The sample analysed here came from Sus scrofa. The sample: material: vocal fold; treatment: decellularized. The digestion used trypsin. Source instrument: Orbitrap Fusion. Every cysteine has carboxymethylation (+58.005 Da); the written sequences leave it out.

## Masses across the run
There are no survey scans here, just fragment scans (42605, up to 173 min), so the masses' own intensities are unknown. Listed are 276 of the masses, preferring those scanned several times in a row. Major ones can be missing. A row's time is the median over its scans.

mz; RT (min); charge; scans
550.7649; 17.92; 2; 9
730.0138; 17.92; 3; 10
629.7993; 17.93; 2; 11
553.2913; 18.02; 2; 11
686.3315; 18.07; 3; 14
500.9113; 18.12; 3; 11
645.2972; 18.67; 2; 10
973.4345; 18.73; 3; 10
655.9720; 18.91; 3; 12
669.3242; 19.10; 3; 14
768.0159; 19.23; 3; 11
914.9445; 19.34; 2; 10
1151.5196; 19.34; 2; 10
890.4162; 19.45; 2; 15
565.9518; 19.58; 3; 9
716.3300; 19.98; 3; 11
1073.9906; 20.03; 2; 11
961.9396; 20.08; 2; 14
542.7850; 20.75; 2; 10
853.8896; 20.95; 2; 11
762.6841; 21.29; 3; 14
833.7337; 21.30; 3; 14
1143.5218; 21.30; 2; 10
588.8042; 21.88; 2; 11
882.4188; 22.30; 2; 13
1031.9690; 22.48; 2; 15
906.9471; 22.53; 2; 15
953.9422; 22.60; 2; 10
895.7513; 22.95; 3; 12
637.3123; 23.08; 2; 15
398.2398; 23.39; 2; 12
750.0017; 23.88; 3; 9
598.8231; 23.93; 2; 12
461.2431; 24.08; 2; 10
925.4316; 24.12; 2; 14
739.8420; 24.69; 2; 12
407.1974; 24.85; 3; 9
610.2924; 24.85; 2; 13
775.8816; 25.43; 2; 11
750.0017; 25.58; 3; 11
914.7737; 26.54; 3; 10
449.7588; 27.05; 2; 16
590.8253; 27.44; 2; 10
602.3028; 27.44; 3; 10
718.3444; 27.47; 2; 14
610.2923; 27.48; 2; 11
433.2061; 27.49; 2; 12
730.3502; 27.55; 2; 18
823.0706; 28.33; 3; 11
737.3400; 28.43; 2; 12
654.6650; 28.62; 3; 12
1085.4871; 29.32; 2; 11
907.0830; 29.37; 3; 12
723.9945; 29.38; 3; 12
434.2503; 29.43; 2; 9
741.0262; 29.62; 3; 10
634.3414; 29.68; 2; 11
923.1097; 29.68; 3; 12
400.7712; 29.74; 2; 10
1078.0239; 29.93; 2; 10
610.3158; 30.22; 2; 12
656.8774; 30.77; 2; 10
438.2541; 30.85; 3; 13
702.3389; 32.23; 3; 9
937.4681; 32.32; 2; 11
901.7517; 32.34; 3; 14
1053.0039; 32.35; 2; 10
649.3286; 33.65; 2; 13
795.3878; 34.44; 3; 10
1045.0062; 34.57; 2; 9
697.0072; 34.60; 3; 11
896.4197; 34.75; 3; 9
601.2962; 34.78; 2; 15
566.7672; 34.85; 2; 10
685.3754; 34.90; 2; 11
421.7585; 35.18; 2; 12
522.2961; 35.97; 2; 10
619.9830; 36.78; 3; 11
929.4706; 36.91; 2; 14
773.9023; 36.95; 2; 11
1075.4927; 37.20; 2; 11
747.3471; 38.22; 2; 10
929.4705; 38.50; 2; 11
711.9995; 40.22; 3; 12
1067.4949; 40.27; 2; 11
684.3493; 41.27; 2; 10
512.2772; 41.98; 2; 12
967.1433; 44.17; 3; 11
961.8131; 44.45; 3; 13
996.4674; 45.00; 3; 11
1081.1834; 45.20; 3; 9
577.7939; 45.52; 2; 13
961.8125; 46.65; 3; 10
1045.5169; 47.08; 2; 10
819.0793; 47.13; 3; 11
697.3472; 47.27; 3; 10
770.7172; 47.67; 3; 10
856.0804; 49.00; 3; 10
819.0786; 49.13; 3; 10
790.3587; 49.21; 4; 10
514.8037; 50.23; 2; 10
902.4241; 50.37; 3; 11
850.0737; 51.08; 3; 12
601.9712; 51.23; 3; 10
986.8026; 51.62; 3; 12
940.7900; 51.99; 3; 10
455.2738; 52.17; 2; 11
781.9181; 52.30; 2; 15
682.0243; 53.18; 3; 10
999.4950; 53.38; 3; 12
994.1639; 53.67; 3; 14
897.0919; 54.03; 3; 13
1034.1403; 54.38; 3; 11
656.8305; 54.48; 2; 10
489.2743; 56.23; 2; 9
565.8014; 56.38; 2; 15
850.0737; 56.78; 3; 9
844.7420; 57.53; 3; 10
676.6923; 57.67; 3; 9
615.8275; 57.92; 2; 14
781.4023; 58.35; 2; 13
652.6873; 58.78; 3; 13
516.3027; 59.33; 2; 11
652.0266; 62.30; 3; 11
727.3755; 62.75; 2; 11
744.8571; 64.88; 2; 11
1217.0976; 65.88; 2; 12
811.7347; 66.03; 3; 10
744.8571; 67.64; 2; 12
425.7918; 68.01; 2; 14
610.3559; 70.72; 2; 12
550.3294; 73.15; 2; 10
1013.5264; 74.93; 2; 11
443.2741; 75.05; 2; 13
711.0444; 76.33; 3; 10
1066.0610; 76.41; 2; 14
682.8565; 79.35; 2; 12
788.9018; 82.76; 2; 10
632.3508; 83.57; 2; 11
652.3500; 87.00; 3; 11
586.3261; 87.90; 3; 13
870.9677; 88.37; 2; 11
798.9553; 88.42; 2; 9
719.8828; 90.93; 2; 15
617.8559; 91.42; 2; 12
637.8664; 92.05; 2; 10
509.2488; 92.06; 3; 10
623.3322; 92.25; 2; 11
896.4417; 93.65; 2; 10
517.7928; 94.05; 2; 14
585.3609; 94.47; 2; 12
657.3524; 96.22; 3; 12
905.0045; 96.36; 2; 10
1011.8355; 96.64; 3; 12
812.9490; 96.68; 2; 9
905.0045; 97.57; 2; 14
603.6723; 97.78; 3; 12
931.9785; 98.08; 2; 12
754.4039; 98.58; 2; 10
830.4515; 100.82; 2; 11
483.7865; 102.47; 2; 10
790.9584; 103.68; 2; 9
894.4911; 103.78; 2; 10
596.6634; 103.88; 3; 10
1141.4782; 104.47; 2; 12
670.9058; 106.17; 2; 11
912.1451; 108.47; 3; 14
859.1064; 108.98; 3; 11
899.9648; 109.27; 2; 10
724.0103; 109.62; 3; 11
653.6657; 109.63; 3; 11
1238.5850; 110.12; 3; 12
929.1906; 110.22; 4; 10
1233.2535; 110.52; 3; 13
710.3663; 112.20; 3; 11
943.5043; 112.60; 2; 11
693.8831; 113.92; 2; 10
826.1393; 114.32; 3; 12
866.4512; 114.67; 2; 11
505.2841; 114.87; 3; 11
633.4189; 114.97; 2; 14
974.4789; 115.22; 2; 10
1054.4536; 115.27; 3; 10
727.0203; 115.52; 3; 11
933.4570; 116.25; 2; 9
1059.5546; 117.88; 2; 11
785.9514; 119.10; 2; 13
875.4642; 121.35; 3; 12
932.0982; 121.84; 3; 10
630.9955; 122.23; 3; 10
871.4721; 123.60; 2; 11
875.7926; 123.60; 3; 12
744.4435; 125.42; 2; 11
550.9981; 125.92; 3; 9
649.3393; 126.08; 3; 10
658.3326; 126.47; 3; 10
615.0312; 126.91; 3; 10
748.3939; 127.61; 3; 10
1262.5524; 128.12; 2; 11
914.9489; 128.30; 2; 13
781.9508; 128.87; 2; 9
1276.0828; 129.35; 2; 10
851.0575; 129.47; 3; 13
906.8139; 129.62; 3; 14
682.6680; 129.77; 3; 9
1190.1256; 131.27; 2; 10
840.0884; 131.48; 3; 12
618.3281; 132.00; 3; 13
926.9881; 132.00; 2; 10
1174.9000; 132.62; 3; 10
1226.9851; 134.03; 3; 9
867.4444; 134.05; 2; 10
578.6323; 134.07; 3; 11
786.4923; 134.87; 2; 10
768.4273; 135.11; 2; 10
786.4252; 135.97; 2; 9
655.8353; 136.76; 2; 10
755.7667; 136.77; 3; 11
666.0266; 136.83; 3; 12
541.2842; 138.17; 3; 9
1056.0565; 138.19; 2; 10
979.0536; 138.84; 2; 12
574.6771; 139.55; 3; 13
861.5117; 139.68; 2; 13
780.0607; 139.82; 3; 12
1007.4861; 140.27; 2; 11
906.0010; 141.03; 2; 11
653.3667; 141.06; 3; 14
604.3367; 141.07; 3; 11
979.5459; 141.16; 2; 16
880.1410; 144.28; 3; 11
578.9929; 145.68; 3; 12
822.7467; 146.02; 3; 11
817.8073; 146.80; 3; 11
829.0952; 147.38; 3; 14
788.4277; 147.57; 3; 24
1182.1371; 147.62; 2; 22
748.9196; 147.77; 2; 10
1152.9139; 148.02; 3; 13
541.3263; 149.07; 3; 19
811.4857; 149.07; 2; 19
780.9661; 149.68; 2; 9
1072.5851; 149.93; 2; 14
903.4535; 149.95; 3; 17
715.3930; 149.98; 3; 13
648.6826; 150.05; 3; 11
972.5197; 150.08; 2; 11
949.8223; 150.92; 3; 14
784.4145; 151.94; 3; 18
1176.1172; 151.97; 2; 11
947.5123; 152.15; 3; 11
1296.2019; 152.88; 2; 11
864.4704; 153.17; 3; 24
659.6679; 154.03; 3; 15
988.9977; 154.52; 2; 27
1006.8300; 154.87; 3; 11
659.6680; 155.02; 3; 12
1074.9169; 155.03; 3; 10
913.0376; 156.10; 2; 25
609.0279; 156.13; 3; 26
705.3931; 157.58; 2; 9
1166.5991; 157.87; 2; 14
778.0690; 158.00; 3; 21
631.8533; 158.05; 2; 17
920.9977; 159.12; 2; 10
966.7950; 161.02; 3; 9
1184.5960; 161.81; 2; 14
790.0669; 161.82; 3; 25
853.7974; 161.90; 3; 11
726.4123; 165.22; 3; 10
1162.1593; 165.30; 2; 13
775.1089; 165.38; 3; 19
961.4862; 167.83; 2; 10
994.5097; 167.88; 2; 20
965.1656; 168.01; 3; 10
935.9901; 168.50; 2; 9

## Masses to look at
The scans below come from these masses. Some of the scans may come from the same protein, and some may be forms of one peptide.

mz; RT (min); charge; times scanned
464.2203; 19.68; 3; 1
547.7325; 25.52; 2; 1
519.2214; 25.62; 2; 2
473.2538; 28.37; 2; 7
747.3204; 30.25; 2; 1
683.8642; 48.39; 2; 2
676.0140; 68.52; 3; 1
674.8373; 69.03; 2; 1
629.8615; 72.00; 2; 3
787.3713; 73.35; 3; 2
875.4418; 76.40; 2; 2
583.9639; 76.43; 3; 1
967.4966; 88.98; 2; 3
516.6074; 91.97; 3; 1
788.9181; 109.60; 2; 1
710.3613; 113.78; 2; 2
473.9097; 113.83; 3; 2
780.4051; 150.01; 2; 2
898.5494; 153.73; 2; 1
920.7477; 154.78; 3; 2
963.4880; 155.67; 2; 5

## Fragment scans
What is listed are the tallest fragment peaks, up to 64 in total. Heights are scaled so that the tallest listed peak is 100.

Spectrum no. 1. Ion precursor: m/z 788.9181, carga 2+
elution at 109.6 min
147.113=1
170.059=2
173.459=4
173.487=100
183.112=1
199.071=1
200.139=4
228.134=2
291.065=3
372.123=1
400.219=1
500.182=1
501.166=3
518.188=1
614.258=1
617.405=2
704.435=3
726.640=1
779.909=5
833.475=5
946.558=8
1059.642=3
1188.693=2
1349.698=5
Top candidate: QVCEIIESPLFLK, probability 0.99
Assignments: y1+ (147.113) | a2+ (200.139) | b2+ (228.134) | b3-NH3+ (372.123) | b4-H2O+ (500.182) | b4-NH3+ (501.166) | b4+ (518.188) | y5+ (617.405) | y6+ (704.435) | precursor-H2O++ (779.909) | y7+ (833.475) | y8+ (946.558) | y9+ (1059.642) | y10+ (1188.693) | y11+ (1349.698)

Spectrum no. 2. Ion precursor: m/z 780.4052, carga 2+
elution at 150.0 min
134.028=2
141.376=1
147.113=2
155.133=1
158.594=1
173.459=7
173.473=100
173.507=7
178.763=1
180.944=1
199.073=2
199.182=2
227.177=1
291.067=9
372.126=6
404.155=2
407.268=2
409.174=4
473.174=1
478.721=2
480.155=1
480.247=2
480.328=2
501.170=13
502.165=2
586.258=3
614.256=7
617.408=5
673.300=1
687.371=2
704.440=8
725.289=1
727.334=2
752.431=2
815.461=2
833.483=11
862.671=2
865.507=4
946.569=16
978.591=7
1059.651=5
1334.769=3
Relative to scan 1, this peptide measures about 17.03 Da lighter. Recurring here: that scan's y1+, y5+, y6+, y7+, y8+ and y9+. Shifted by that mass: that scan's b4+ to 501.170.
Top candidate: (pyro)-QVCEIIESPLFLK, probability 0.99
Assignments: y1+ (147.113) | b3+ (372.126) | CEI internal (404.155) | y3+ (407.268) | a4+ (473.174) | b4+ (501.170) | a5+ (586.258) | b5+ (614.256) | y5+ (617.408) | y6+ (704.440) | b6+ (727.334) | y7+ (833.483) | y8+ (946.569) | y9+ (1059.651)

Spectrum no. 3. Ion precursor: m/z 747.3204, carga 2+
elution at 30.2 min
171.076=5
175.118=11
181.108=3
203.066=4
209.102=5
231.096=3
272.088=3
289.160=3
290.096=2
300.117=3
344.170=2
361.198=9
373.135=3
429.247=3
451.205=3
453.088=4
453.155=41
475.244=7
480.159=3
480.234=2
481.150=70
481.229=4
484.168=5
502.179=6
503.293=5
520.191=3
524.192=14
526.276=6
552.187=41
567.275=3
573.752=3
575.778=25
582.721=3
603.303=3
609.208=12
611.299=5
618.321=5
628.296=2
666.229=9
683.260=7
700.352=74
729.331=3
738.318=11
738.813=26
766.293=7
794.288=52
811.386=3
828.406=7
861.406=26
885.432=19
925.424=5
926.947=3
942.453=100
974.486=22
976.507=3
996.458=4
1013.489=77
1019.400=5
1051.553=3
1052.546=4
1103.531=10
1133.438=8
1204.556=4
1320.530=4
Top candidate: (pyro)-QCAHAGGQPQNWR, probability 0.99
Assignments: y1+ (175.118) | AH-CO internal (181.108) | AH internal (209.102) | y2-NH3+ (344.170) | y2+ (361.198) | a4+ (453.155) | y3+ (475.244) | b4+ (481.150) | a5+ (524.192) | b5+ (552.187) | y10++ (575.778) | y4+ (603.303) | b6+ (609.208) | y11++ (611.299) | b7+ (666.229) | y5+ (700.352) | precursor-H2O++ (738.318) | precursor-NH3++ (738.813) | a8+ (766.293) | b8+ (794.288) | y6-NH3+ (811.386) | y6+ (828.406) | y7+ (885.432) | y8-NH3+ (925.424) | y8+ (942.453) | y9-NH3+ (996.458) | y9+ (1013.489) | b10+ (1019.400) | b11+ (1133.438) | y11-NH3+ (1204.556)
Probably mixed in: SDSTEIDQDTINR [z=2] - b2+ (203.066) | y2+ (289.160) | b3+ (290.096) | y4+ (503.293) | b5+ (520.191) | y5+ (618.321) | y7+ (861.406) | y8+ (974.486) | y9+ (1103.531)

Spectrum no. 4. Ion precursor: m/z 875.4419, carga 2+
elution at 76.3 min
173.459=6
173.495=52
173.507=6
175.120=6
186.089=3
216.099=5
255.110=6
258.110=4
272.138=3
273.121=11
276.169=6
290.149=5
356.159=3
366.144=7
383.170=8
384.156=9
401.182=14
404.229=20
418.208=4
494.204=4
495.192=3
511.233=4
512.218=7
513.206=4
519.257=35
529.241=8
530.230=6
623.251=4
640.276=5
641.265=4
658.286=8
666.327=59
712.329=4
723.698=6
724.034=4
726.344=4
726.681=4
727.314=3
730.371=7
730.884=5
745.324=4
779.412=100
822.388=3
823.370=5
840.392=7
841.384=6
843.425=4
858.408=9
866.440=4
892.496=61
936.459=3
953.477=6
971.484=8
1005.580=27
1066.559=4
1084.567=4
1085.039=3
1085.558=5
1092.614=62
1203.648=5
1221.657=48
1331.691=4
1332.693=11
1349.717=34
Top candidate: GASGQQESLILFDQTR, probability 0.99
Assignments: y1+ (175.120) | GQ internal (186.089) | b3+ (216.099) | b4-H2O+ (255.110) | QE internal (258.110) | b4+ (273.121) | y2+ (276.169) | b5-H2O+ (383.170) | b5-NH3+ (384.156) | b5+ (401.182) | y3+ (404.229) | b6-H2O+ (511.233) | b6-NH3+ (512.218) | y4+ (519.257) | b6+ (529.241) | b7-H2O+ (640.276) | b7+ (658.286) | y5+ (666.327) | y12-NH3++ (730.884) | b8+ (745.324) | y6+ (779.412) | b9-H2O+ (840.392) | b9-NH3+ (841.384) | b9+ (858.408) | precursor-H2O++ (866.440) | y7+ (892.496) | b10-H2O+ (953.477) | b10+ (971.484) | y8+ (1005.580) | b11-H2O+ (1066.559) | b11+ (1084.567) | y9+ (1092.614) | y10-H2O+ (1203.648) | y10+ (1221.657) | y11-NH3+ (1332.693) | y11+ (1349.717)

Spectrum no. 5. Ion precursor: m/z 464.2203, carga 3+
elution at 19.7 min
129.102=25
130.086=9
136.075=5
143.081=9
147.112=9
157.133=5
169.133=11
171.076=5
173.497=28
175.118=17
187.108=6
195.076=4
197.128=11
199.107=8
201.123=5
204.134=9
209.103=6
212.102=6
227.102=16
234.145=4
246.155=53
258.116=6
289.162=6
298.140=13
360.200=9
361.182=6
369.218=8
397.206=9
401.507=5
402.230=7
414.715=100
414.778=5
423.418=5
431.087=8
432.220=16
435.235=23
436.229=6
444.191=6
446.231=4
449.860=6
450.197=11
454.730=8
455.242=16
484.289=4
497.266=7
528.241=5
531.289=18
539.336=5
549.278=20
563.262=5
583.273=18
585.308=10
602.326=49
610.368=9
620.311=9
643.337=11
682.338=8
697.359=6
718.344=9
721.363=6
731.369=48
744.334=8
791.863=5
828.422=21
Top candidate: APKDPCTANPYR, probability 0.90
Assignments: Imm-Y (136.075) | y1+ (175.118) | y6++ (361.182) | y3+ (435.235) | y4+ (549.278) | y5+ (620.311) | y6+ (721.363)

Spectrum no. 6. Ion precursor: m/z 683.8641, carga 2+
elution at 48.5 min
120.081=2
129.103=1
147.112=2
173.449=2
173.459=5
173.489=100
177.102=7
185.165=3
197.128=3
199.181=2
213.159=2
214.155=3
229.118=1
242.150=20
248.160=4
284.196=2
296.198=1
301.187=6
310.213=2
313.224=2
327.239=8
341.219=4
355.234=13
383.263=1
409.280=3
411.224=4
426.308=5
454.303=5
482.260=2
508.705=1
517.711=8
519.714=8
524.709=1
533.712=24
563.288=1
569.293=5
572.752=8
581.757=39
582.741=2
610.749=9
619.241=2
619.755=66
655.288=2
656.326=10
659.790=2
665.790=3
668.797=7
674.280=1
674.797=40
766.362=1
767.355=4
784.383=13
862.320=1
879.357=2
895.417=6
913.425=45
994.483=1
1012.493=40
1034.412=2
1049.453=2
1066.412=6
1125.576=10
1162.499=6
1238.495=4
Top candidate: AGLLVEQSSAYTK, probability 0.99
Assignments: y1-H2O+ (129.103) | y1+ (147.112) | a3+ (214.155) | b3+ (242.150) | y2+ (248.160) | GLL internal (284.196) | a4+ (327.239) | b4+ (355.234) | GLLV internal (383.263) | y3+ (411.224) | a5+ (426.308) | b5+ (454.303) | y4+ (482.260) | y10++ (563.288) | y5+ (569.293) | y6+ (656.326) | y7-NH3+ (767.355) | y7+ (784.383) | y8-H2O+ (895.417) | y8+ (913.425) | y9-H2O+ (994.483) | y9+ (1012.493) | y10+ (1125.576)

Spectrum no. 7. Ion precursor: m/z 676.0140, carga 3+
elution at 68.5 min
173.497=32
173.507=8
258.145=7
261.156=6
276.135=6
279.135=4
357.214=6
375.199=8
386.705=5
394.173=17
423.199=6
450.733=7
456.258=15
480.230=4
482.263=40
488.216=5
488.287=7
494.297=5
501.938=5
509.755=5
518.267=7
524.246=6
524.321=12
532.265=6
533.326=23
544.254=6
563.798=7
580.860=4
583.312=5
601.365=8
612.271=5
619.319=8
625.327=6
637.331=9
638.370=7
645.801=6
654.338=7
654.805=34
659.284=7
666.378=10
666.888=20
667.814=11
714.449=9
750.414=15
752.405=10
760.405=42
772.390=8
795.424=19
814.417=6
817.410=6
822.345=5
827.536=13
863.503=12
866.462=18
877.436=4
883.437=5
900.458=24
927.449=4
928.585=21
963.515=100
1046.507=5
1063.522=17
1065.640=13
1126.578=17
Top candidate: LKDPGNFQYPAETALAYK, probability 0.99
Assignments: FQ internal (276.135) | b3+ (357.214) | b7++ (386.705) | b8++ (450.733) | y9++ (482.263) | y4+ (494.297) | b9++ (532.265) | PGNFQ internal (544.254) | y10++ (563.798) | PAETAL internal (583.312) | b6+ (625.327) | y6+ (666.378) | y7+ (795.424) | b15-H2O++ (814.417) | y8+ (866.462) | b8-NH3+ (883.437) | b8+ (900.458) | y9+ (963.515) | b9+ (1063.522) | y10+ (1126.578)

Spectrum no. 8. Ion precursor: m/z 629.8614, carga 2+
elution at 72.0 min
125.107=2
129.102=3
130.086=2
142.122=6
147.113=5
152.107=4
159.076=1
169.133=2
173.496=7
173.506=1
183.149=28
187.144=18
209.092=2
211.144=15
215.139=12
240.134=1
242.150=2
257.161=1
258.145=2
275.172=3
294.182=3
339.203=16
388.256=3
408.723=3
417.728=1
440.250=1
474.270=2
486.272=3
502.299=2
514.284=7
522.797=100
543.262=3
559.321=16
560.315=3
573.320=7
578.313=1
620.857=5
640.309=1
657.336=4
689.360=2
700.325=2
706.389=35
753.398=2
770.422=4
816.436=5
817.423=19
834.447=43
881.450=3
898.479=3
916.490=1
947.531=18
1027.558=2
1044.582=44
Top candidate: LTPLQFGNLQK, probability 0.99
Assignments: y1-H2O+ (129.102) | y1-NH3+ (130.086) | y1+ (147.113) | PL-CO internal (183.149) | a2+ (187.144) | PL internal (211.144) | b2+ (215.139) | LQ internal (242.150) | y2-H2O+ (257.161) | y2-NH3+ (258.145) | y2+ (275.172) | b3-H2O+ (294.182) | PLQ internal (339.203) | y3+ (388.256) | y7++ (417.728) | TPLQ internal (440.250) | y8++ (474.270) | PLQF internal (486.272) | y4+ (502.299) | y9-NH3++ (514.284) | y9++ (522.797) | y5+ (559.321) | y10++ (573.320) | precursor-H2O++ (620.857) | PLQFGN internal (657.336) | y6-NH3+ (689.360) | y6+ (706.389) | y7-NH3+ (817.423) | y7+ (834.447) | y8+ (947.531) | y9-NH3+ (1027.558) | y9+ (1044.582)

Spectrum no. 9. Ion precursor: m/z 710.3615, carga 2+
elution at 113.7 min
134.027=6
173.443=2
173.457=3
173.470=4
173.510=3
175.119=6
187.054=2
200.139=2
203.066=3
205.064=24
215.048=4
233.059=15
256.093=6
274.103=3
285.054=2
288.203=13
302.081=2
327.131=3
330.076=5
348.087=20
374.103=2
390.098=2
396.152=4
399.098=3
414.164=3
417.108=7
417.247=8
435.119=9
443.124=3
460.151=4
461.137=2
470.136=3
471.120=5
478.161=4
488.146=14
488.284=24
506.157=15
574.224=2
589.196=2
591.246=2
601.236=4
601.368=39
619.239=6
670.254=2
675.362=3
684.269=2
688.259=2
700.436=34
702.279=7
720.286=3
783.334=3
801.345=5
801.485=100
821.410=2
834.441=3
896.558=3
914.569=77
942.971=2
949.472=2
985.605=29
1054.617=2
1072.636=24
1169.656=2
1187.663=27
Top candidate: CADSALTVLAELR, probability 0.99
Assignments: a1+ (134.027) | y1+ (175.119) | DS internal (203.066) | a2+ (205.064) | b2-H2O+ (215.048) | b2+ (233.059) | ADS-H2O internal (256.093) | ADS internal (274.103) | y2+ (288.203) | b3-H2O+ (330.076) | b3+ (348.087) | b4-H2O+ (417.108) | y3+ (417.247) | b4+ (435.119) | a5+ (478.161) | b5-H2O+ (488.146) | y4+ (488.284) | b5+ (506.157) | a6+ (591.246) | b6-H2O+ (601.236) | y5+ (601.368) | b6+ (619.239) | y6+ (700.436) | b7-H2O+ (702.279) | b7+ (720.286) | b8-H2O+ (801.345) | y7+ (801.485) | y8-H2O+ (896.558) | y8+ (914.569) | y9+ (985.605) | y10+ (1072.636) | y11-H2O+ (1169.656) | y11+ (1187.663)

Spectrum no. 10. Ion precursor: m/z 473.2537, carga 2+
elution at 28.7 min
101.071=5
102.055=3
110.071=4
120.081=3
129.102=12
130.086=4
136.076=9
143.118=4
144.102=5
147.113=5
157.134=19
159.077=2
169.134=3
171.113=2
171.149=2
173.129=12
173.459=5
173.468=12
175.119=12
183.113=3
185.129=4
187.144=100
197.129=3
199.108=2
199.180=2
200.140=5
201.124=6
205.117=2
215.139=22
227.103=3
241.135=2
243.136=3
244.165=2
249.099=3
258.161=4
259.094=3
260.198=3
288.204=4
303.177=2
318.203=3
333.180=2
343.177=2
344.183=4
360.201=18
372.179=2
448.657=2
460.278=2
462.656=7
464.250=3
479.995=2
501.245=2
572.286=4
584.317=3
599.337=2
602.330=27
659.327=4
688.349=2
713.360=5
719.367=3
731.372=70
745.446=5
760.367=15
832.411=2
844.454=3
Top candidate: TLEELGQR, probability 0.99
Assignments: Imm-Q (101.071) | Imm-E (102.055) | LG-CO internal (143.118) | LG internal (171.113) | y1+ (175.119) | a2+ (187.144) | b2-H2O+ (197.129) | b2+ (215.139) | LE internal (243.136) | EE internal (259.094) | y2+ (303.177) | y3-NH3+ (343.177) | b3+ (344.183) | y3+ (360.201) | LEE internal (372.179) | precursor-H2O++ (464.250) | y5-H2O+ (584.317) | y5+ (602.330) | y6-H2O+ (713.360) | y6+ (731.372) | y7+ (844.454)

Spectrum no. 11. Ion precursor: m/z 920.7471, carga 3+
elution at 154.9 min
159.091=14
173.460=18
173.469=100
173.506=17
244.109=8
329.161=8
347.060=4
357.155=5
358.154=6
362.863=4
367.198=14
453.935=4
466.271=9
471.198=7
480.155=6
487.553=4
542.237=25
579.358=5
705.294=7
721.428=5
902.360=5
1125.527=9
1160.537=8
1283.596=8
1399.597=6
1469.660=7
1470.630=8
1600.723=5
Top candidate: (ac)-AGWNAYIDNLMADGTCQDAAIVGYK, probability 0.99
Assignments: Imm-W (159.091) | GW internal (244.109) | a3+ (329.161) | b3+ (357.155) | GWN internal (358.154) | y3+ (367.198) | y4+ (466.271) | b4+ (471.198) | b5+ (542.237) | y5+ (579.358) | b6+ (705.294) | y7+ (721.428) | y10+ (1125.527) | b10+ (1160.537) | y12+ (1283.596) | y14+ (1469.660) | y15+ (1600.723)

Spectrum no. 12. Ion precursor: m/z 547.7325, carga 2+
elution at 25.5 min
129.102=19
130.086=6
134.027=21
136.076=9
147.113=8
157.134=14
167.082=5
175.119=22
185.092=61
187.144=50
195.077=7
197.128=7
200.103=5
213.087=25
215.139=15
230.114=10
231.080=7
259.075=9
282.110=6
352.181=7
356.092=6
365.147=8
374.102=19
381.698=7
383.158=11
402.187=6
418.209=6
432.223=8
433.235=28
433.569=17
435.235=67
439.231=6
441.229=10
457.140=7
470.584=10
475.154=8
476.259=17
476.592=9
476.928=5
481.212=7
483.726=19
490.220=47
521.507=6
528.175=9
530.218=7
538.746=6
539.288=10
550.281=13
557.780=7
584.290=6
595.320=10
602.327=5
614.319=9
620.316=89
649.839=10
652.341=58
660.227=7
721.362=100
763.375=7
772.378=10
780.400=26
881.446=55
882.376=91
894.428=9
Relative to scan 5, the neutral mass is about 296.19 Da lighter. Shared peaks include that scan's y1+, y3+, y5+ and y6+.
Top candidate: DPCTANPYR, probability 0.99
Assignments: Imm-Y (136.076) | y1+ (175.119) | a2+ (185.092) | b2-H2O+ (195.077) | b2+ (213.087) | PC-CO internal (231.080) | PC internal (259.075) | y6-H2O++ (352.181) | b3-H2O+ (356.092) | b3+ (374.102) | y3-NH3+ (418.209) | y3+ (435.235) | b4-H2O+ (457.140) | b4+ (475.154) | y8-H2O++ (481.212) | y8++ (490.220) | b5-H2O+ (528.175) | y5+ (620.316) | b6+ (660.227) | y6+ (721.362) | y7+ (882.376)
Probably mixed in: TLTQGGVTYR [z=2] - b2+ (215.139) | y3+ (439.231) | y5+ (595.320) | y6+ (652.341) | y7+ (780.400) | y8+ (881.446)

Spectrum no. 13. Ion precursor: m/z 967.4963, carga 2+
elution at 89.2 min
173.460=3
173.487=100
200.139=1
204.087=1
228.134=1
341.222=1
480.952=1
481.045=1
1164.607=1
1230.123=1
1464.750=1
Top candidate: NLLEGQDANYNN(deam)LTIIK, probability 0.25; else NLLEGQDAN(deam)YNNLTIIK, probability 0.25; else NLLEGQDANYN(deam)NLTIIK, probability 0.25
These differ only in where the modification sits.
Assignments under the best match: a2+ (200.139) | b2+ (228.134) | b3+ (341.222) | y10+ (1164.607) | y13+ (1464.750)

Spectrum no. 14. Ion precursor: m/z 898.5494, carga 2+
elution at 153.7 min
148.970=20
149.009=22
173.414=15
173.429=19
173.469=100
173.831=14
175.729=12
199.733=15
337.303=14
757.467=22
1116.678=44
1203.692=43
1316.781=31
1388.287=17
Top candidate: LGLPVLSPEFLLTGVLK, probability 0.60
Assignments: y10+ (1116.678) | y11+ (1203.692) | y12+ (1316.781)

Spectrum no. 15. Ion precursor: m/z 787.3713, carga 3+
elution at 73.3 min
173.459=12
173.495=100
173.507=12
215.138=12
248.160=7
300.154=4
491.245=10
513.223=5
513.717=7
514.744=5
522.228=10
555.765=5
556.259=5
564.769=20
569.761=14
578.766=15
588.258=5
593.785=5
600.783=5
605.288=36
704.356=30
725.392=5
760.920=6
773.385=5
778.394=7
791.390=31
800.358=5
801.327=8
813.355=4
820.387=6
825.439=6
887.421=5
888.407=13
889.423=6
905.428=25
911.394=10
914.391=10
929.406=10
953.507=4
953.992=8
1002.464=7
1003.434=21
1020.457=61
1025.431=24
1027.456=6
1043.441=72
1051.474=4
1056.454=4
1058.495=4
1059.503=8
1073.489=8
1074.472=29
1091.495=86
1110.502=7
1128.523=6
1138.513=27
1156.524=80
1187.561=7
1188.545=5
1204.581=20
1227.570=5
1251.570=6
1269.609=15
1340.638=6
Top candidate: ELTDGHFENILADNSVNDQTK, probability 0.99
Assignments: a2+ (215.138) | y2+ (248.160) | LAD internal (300.154) | y4+ (491.245) | b9-H2O++ (513.223) | b9++ (522.228) | b10-H2O++ (569.761) | b10++ (578.766) | y5-NH3+ (588.258) | y11-H2O++ (593.785) | y5+ (605.288) | y6+ (704.356) | y7-H2O+ (773.385) | y7+ (791.390) | b7+ (800.358) | y8-H2O+ (887.421) | y8-NH3+ (888.407) | y8+ (905.428) | b8-H2O+ (911.394) | b8+ (929.406) | y9-NH3+ (1003.434) | y9+ (1020.457) | b9-H2O+ (1025.431) | b9+ (1043.441) | y10-H2O+ (1073.489) | y10-NH3+ (1074.472) | y10+ (1091.495) | b10-H2O+ (1138.513) | b10+ (1156.524) | y11-NH3+ (1187.561) | y11+ (1204.581) | b11+ (1269.609) | b12+ (1340.638)

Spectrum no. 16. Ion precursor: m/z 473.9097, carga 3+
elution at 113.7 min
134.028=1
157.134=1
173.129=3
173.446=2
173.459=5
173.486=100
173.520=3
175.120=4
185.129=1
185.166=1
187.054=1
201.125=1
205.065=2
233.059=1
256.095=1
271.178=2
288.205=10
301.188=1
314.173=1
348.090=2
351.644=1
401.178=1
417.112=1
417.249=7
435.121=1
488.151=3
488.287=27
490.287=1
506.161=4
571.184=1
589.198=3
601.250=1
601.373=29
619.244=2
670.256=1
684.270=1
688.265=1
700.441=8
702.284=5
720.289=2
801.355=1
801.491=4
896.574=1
Same neutral mass as scan 9, at another charge and at about the same time. The peaks in common include that scan's b7+, y1+, y2+, y3+, y4+, y5+, y6+ and y7+.
Top candidate: CADSALTVLAELR, probability 0.99
Assignments: a1+ (134.028) | AL-CO internal (157.134) | TV-CO internal (173.129) | y1+ (175.120) | AL internal (185.129) | TV internal (201.125) | a2+ (205.065) | b2+ (233.059) | y2-NH3+ (271.178) | y2+ (288.205) | y5++ (301.188) | LAE internal (314.173) | b3+ (348.090) | b4-H2O+ (417.112) | y3+ (417.249) | b4+ (435.121) | b5-H2O+ (488.151) | y4+ (488.287) | b5+ (506.161) | y5+ (601.373) | b6+ (619.244) | y6+ (700.441) | b7-H2O+ (702.284) | b7+ (720.289) | b8-H2O+ (801.355) | y7+ (801.491) | y8-H2O+ (896.574)

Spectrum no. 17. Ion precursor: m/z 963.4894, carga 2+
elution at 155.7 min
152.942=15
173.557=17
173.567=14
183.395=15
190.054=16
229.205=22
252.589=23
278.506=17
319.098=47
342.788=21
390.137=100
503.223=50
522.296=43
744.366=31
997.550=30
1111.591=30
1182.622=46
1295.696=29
Top candidate: (ac)-M(ox)EALQLANSAFAVDLFK, probability 0.99
Assignments: b1+ (190.054) | b2+ (319.098) | b3+ (390.137) | b4+ (503.223) | y4+ (522.296) | b6+ (744.366) | y9+ (997.550) | y10+ (1111.591) | y11+ (1182.622) | y12+ (1295.696)

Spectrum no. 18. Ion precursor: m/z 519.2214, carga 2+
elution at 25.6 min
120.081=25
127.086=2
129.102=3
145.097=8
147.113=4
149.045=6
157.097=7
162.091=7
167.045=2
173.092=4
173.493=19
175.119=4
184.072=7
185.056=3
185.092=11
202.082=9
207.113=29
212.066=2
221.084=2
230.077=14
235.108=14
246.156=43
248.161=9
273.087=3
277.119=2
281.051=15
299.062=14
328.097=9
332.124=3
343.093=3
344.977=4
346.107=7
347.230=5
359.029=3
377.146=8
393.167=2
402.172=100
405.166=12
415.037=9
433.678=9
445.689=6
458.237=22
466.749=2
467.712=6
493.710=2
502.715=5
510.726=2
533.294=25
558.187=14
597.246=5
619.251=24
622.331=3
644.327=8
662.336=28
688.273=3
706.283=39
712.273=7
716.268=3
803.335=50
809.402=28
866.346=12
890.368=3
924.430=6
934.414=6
Top candidate: FSPSCPDAR, probability 0.99
Assignments: Imm-F (120.081) | SP-CO internal (157.097) | y1+ (175.119) | SP internal (185.092) | a2+ (207.113) | b2+ (235.108) | y2+ (246.156) | PSC-H2O internal (328.097) | PSC internal (346.107) | y7-H2O++ (393.167) | y7++ (402.172) | y8++ (445.689) | y4+ (458.237) | PSCPD internal (558.187) | y5+ (619.251) | y6-H2O+ (688.273) | y6+ (706.283) | y7+ (803.335) | y8+ (890.368)
Probably mixed in: NDFEGEVTK [z=2] - y1+ (147.113) | b2+ (230.077) | y2+ (248.161) | y3+ (347.230) | b3+ (377.146) | y5+ (533.294) | y6+ (662.336) | y7+ (809.402) | y8+ (924.430)

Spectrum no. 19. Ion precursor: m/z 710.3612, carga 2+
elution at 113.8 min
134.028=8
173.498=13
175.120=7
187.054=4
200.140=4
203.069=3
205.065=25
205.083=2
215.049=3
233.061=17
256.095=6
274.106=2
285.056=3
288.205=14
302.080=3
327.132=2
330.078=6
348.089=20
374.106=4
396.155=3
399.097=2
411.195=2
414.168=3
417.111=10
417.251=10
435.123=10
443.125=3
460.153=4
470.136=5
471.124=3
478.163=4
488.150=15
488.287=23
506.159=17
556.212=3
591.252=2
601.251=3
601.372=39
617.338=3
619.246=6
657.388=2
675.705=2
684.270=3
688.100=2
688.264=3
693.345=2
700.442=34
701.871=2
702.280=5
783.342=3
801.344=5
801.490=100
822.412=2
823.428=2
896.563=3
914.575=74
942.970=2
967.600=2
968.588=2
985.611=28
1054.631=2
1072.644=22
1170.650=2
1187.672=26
The same neutral mass as scan 16, at another charge and at about the same time. Shared peaks include that scan's b6+, y1+, y2+, y3+, y4+, y5+, y6+ and y7+.
Top candidate: CADSALTVLAELR, probability 0.99
Assignments: a1+ (134.028) | y1+ (175.120) | DS internal (203.069) | a2+ (205.065) | b2-H2O+ (215.049) | b2+ (233.061) | ADS-H2O internal (256.095) | ADS internal (274.106) | y2+ (288.205) | b3-H2O+ (330.078) | b3+ (348.089) | b4-H2O+ (417.111) | y3+ (417.251) | b4+ (435.123) | a5+ (478.163) | b5-H2O+ (488.150) | y4+ (488.287) | b5+ (506.159) | a6+ (591.252) | y5+ (601.372) | b6+ (619.246) | y6+ (700.442) | b7-H2O+ (702.280) | b8-H2O+ (801.344) | y7+ (801.490) | y8-H2O+ (896.563) | y8+ (914.575) | y9-H2O+ (967.600) | y9-NH3+ (968.588) | y9+ (985.611) | y10-H2O+ (1054.631) | y10+ (1072.644) | y11-NH3+ (1170.650) | y11+ (1187.672)

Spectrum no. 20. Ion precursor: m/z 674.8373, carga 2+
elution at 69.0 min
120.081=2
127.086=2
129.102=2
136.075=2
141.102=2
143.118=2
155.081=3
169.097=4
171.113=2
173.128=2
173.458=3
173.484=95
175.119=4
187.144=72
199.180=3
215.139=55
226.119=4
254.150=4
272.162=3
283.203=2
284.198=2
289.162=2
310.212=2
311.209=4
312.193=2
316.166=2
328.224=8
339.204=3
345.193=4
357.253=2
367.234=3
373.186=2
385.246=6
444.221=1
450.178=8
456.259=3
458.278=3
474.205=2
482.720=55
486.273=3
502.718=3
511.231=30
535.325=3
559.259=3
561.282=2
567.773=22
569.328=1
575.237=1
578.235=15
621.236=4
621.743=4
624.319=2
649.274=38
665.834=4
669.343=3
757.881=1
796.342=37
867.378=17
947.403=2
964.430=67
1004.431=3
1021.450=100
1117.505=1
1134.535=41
Top candidate: TLLGPAFAQCNR, probability 0.99
Assignments: Imm-F (120.081) | GP-CO internal (127.086) | PA-CO internal (141.102) | LG-CO internal (143.118) | GP internal (155.081) | PA internal (169.097) | LG internal (171.113) | y1+ (175.119) | a2+ (187.144) | b2+ (215.139) | GPA internal (226.119) | LLG internal (284.198) | y2+ (289.162) | b3-H2O+ (310.212) | PAF internal (316.166) | b3+ (328.224) | LGPA internal (339.204) | a4+ (357.253) | b4-H2O+ (367.234) | GPAF internal (373.186) | b4+ (385.246) | y3+ (450.178) | y8-NH3++ (474.205) | y8++ (482.720) | y9-NH3++ (502.718) | y9++ (511.231) | b6-H2O+ (535.325) | y10-NH3++ (559.259) | y10++ (567.773) | y4+ (578.235) | y11++ (624.319) | y5+ (649.274) | precursor-H2O++ (665.834) | y6+ (796.342) | y7+ (867.378) | y8-NH3+ (947.403) | y8+ (964.430) | y9-NH3+ (1004.431) | y9+ (1021.450) | y10-NH3+ (1117.505) | y10+ (1134.535)

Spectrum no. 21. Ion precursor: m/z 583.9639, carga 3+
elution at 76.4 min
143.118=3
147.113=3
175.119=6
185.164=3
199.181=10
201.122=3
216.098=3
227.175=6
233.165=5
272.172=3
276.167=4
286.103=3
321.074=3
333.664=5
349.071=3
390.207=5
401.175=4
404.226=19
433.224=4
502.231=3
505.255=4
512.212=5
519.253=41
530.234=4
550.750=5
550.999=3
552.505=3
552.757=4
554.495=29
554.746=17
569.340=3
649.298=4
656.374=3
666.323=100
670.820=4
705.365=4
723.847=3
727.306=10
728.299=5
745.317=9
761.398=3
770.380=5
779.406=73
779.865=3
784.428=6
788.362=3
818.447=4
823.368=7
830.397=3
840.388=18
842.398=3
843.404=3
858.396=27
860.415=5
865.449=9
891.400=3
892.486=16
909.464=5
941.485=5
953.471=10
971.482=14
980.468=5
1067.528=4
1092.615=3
Same neutral mass as scan 4, in a different charge state and at about the same time. Recurring here: scan 4's y1+, y2+, y3+, y4+, y5+, y6+, y7+ and y9+.
Top candidate: GASGQQESLILFDQTR, probability 0.99
Assignments: y1+ (175.119) | LI-CO internal (199.181) | SL internal (201.122) | b3+ (216.098) | LI internal (227.175) | y2+ (276.167) | y5++ (333.664) | y6++ (390.207) | b5+ (401.175) | y3+ (404.226) | y4-NH3+ (502.231) | b6-NH3+ (512.212) | y4+ (519.253) | y5-NH3+ (649.298) | y5+ (666.323) | b8-H2O+ (727.306) | b8+ (745.317) | y6-H2O+ (761.398) | y6+ (779.406) | a9+ (830.397) | b9-H2O+ (840.388) | b9+ (858.396) | y7+ (892.486) | b10-H2O+ (953.471) | b10+ (971.482) | b11-NH3+ (1067.528) | y9+ (1092.615)

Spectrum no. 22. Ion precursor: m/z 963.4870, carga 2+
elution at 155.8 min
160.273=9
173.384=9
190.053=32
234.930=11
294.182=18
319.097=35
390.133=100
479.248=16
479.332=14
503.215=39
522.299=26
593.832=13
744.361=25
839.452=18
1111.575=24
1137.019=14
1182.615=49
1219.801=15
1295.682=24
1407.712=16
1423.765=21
Same precursor as scan 17 and at about the same time. Shared peaks include that scan's b2+, b3+, b4+, b6+, y4+, y10+, y11+ and y12+.
Top candidate: (ac)-M(ox)EALQLANSAFAVDLFK, probability 0.99
Assignments: b1+ (190.053) | y2+ (294.182) | b2+ (319.097) | b3+ (390.133) | b4+ (503.215) | y4+ (522.299) | b6+ (744.361) | y7+ (839.452) | y10+ (1111.575) | y11+ (1182.615) | y12+ (1295.682) | y13+ (1423.765)

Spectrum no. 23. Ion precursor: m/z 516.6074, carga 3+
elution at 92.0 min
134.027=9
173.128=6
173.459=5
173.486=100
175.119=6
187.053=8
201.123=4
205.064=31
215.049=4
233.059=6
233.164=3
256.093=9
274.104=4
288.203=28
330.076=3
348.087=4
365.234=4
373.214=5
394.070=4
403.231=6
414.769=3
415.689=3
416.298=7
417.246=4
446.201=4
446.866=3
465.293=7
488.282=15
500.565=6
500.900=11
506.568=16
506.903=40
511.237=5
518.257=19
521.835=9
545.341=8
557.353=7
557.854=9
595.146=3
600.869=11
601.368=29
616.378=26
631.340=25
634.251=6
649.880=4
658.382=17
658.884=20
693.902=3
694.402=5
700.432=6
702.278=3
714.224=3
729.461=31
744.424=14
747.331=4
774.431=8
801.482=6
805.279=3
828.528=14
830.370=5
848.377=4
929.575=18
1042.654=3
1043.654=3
Compared with scan 9, this peptide measures about 128.09 Da heavier. Shared peaks include scan 9's b2+ and b3+. Shifted by that mass: scan 9's y2+ to 416.298 (y3+ here), y3+ to 545.341 (y4+ here), y4+ to 616.378 (y5+ here), y5+ to 729.461 (y6+ here), y6+ to 828.528 (y7+ here).
Top candidate: CADSALTVLAELRK, probability 0.99
Assignments: a1+ (134.027) | a2+ (205.064) | b2-H2O+ (215.049) | b2+ (233.059) | ADS-H2O internal (256.093) | ADS internal (274.104) | b3-H2O+ (330.076) | b3+ (348.087) | y6++ (365.234) | y7++ (414.769) | y3+ (416.298) | y8++ (465.293) | y9++ (521.835) | y4+ (545.341) | y10++ (557.353) | y10++ isotope (557.854) | y11++ (600.869) | y5+ (616.378) | y12++ (658.382) | y12++ isotope (658.884) | y13++ (693.902) | y13++ isotope (694.402) | b7-H2O+ (702.278) | y6+ (729.461) | y7+ (828.528) | y8+ (929.575) | y9+ (1042.654) | y9+ isotope (1043.654)

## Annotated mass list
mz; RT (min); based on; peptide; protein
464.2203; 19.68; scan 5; APKDPCTANPYR; MUC5B
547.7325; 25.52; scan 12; DPCTANPYR; MUC5B
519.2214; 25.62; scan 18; FSPSCPDAR; MUC5B
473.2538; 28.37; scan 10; TLEELGQR; MUC5B
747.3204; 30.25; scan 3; (pyro)-QCAHAGGQPQNWR; MUC5B
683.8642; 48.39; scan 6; AGLLVEQSSAYTK; MUC5B
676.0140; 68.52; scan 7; LKDPGNFQYPAETALAYK; NQO1
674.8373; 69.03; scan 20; TLLGPAFAQCNR; MUC5B
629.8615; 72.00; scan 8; LTPLQFGNLQK; MUC5B
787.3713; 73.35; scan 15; ELTDGHFENILADNSVNDQTK; SERPINB5
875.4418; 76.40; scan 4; GASGQQESLILFDQTR; MUC5B
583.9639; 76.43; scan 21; GASGQQESLILFDQTR; MUC5B
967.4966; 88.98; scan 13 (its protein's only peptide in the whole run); NLLEGQDANYNN(deam)LTIIK (only a guess); Keratin, type I cytoskeletal 19 (A0A480NN13) (or a close relative), if the peptide is right (rests on one peptide)
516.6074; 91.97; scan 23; CADSALTVLAELRK; MUC5B
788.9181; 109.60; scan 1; QVCEIIESPLFLK; COPS6
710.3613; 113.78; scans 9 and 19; CADSALTVLAELR; MUC5B
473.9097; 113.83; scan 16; CADSALTVLAELR; MUC5B
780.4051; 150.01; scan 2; (pyro)-QVCEIIESPLFLK; COPS6
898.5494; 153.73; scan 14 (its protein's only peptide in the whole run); LGLPVLSPEFLLTGVLK (uncertain); MDC1, if the peptide is right (rests on one peptide)
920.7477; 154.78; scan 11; (ac)-AGWNAYIDNLMADGTCQDAAIVGYK; PFN1
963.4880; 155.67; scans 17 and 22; (ac)-M(ox)EALQLANSAFAVDLFK; SERPINB5

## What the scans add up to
- Scans 3, 4, 5, 6, 8, 9, 10, 12, 16, 18, 19, 20, 21 and 23: 11 peptides of Mucin 5B, oligomeric mucus/gel-forming (MUC5B, A0A8W4FBP7). These scans cover residues 111-123, 175-185, 214-225, 257-269, 404-417, 1009-1029, 1774-1781 and 3796-3811 of its 4385 residues.
- Scans 15, 17 and 22: 2 peptides of Serpin B5 (SERPINB5, F1SMW3). These scans cover residues 1-17 and 138-158 of its 375 residues.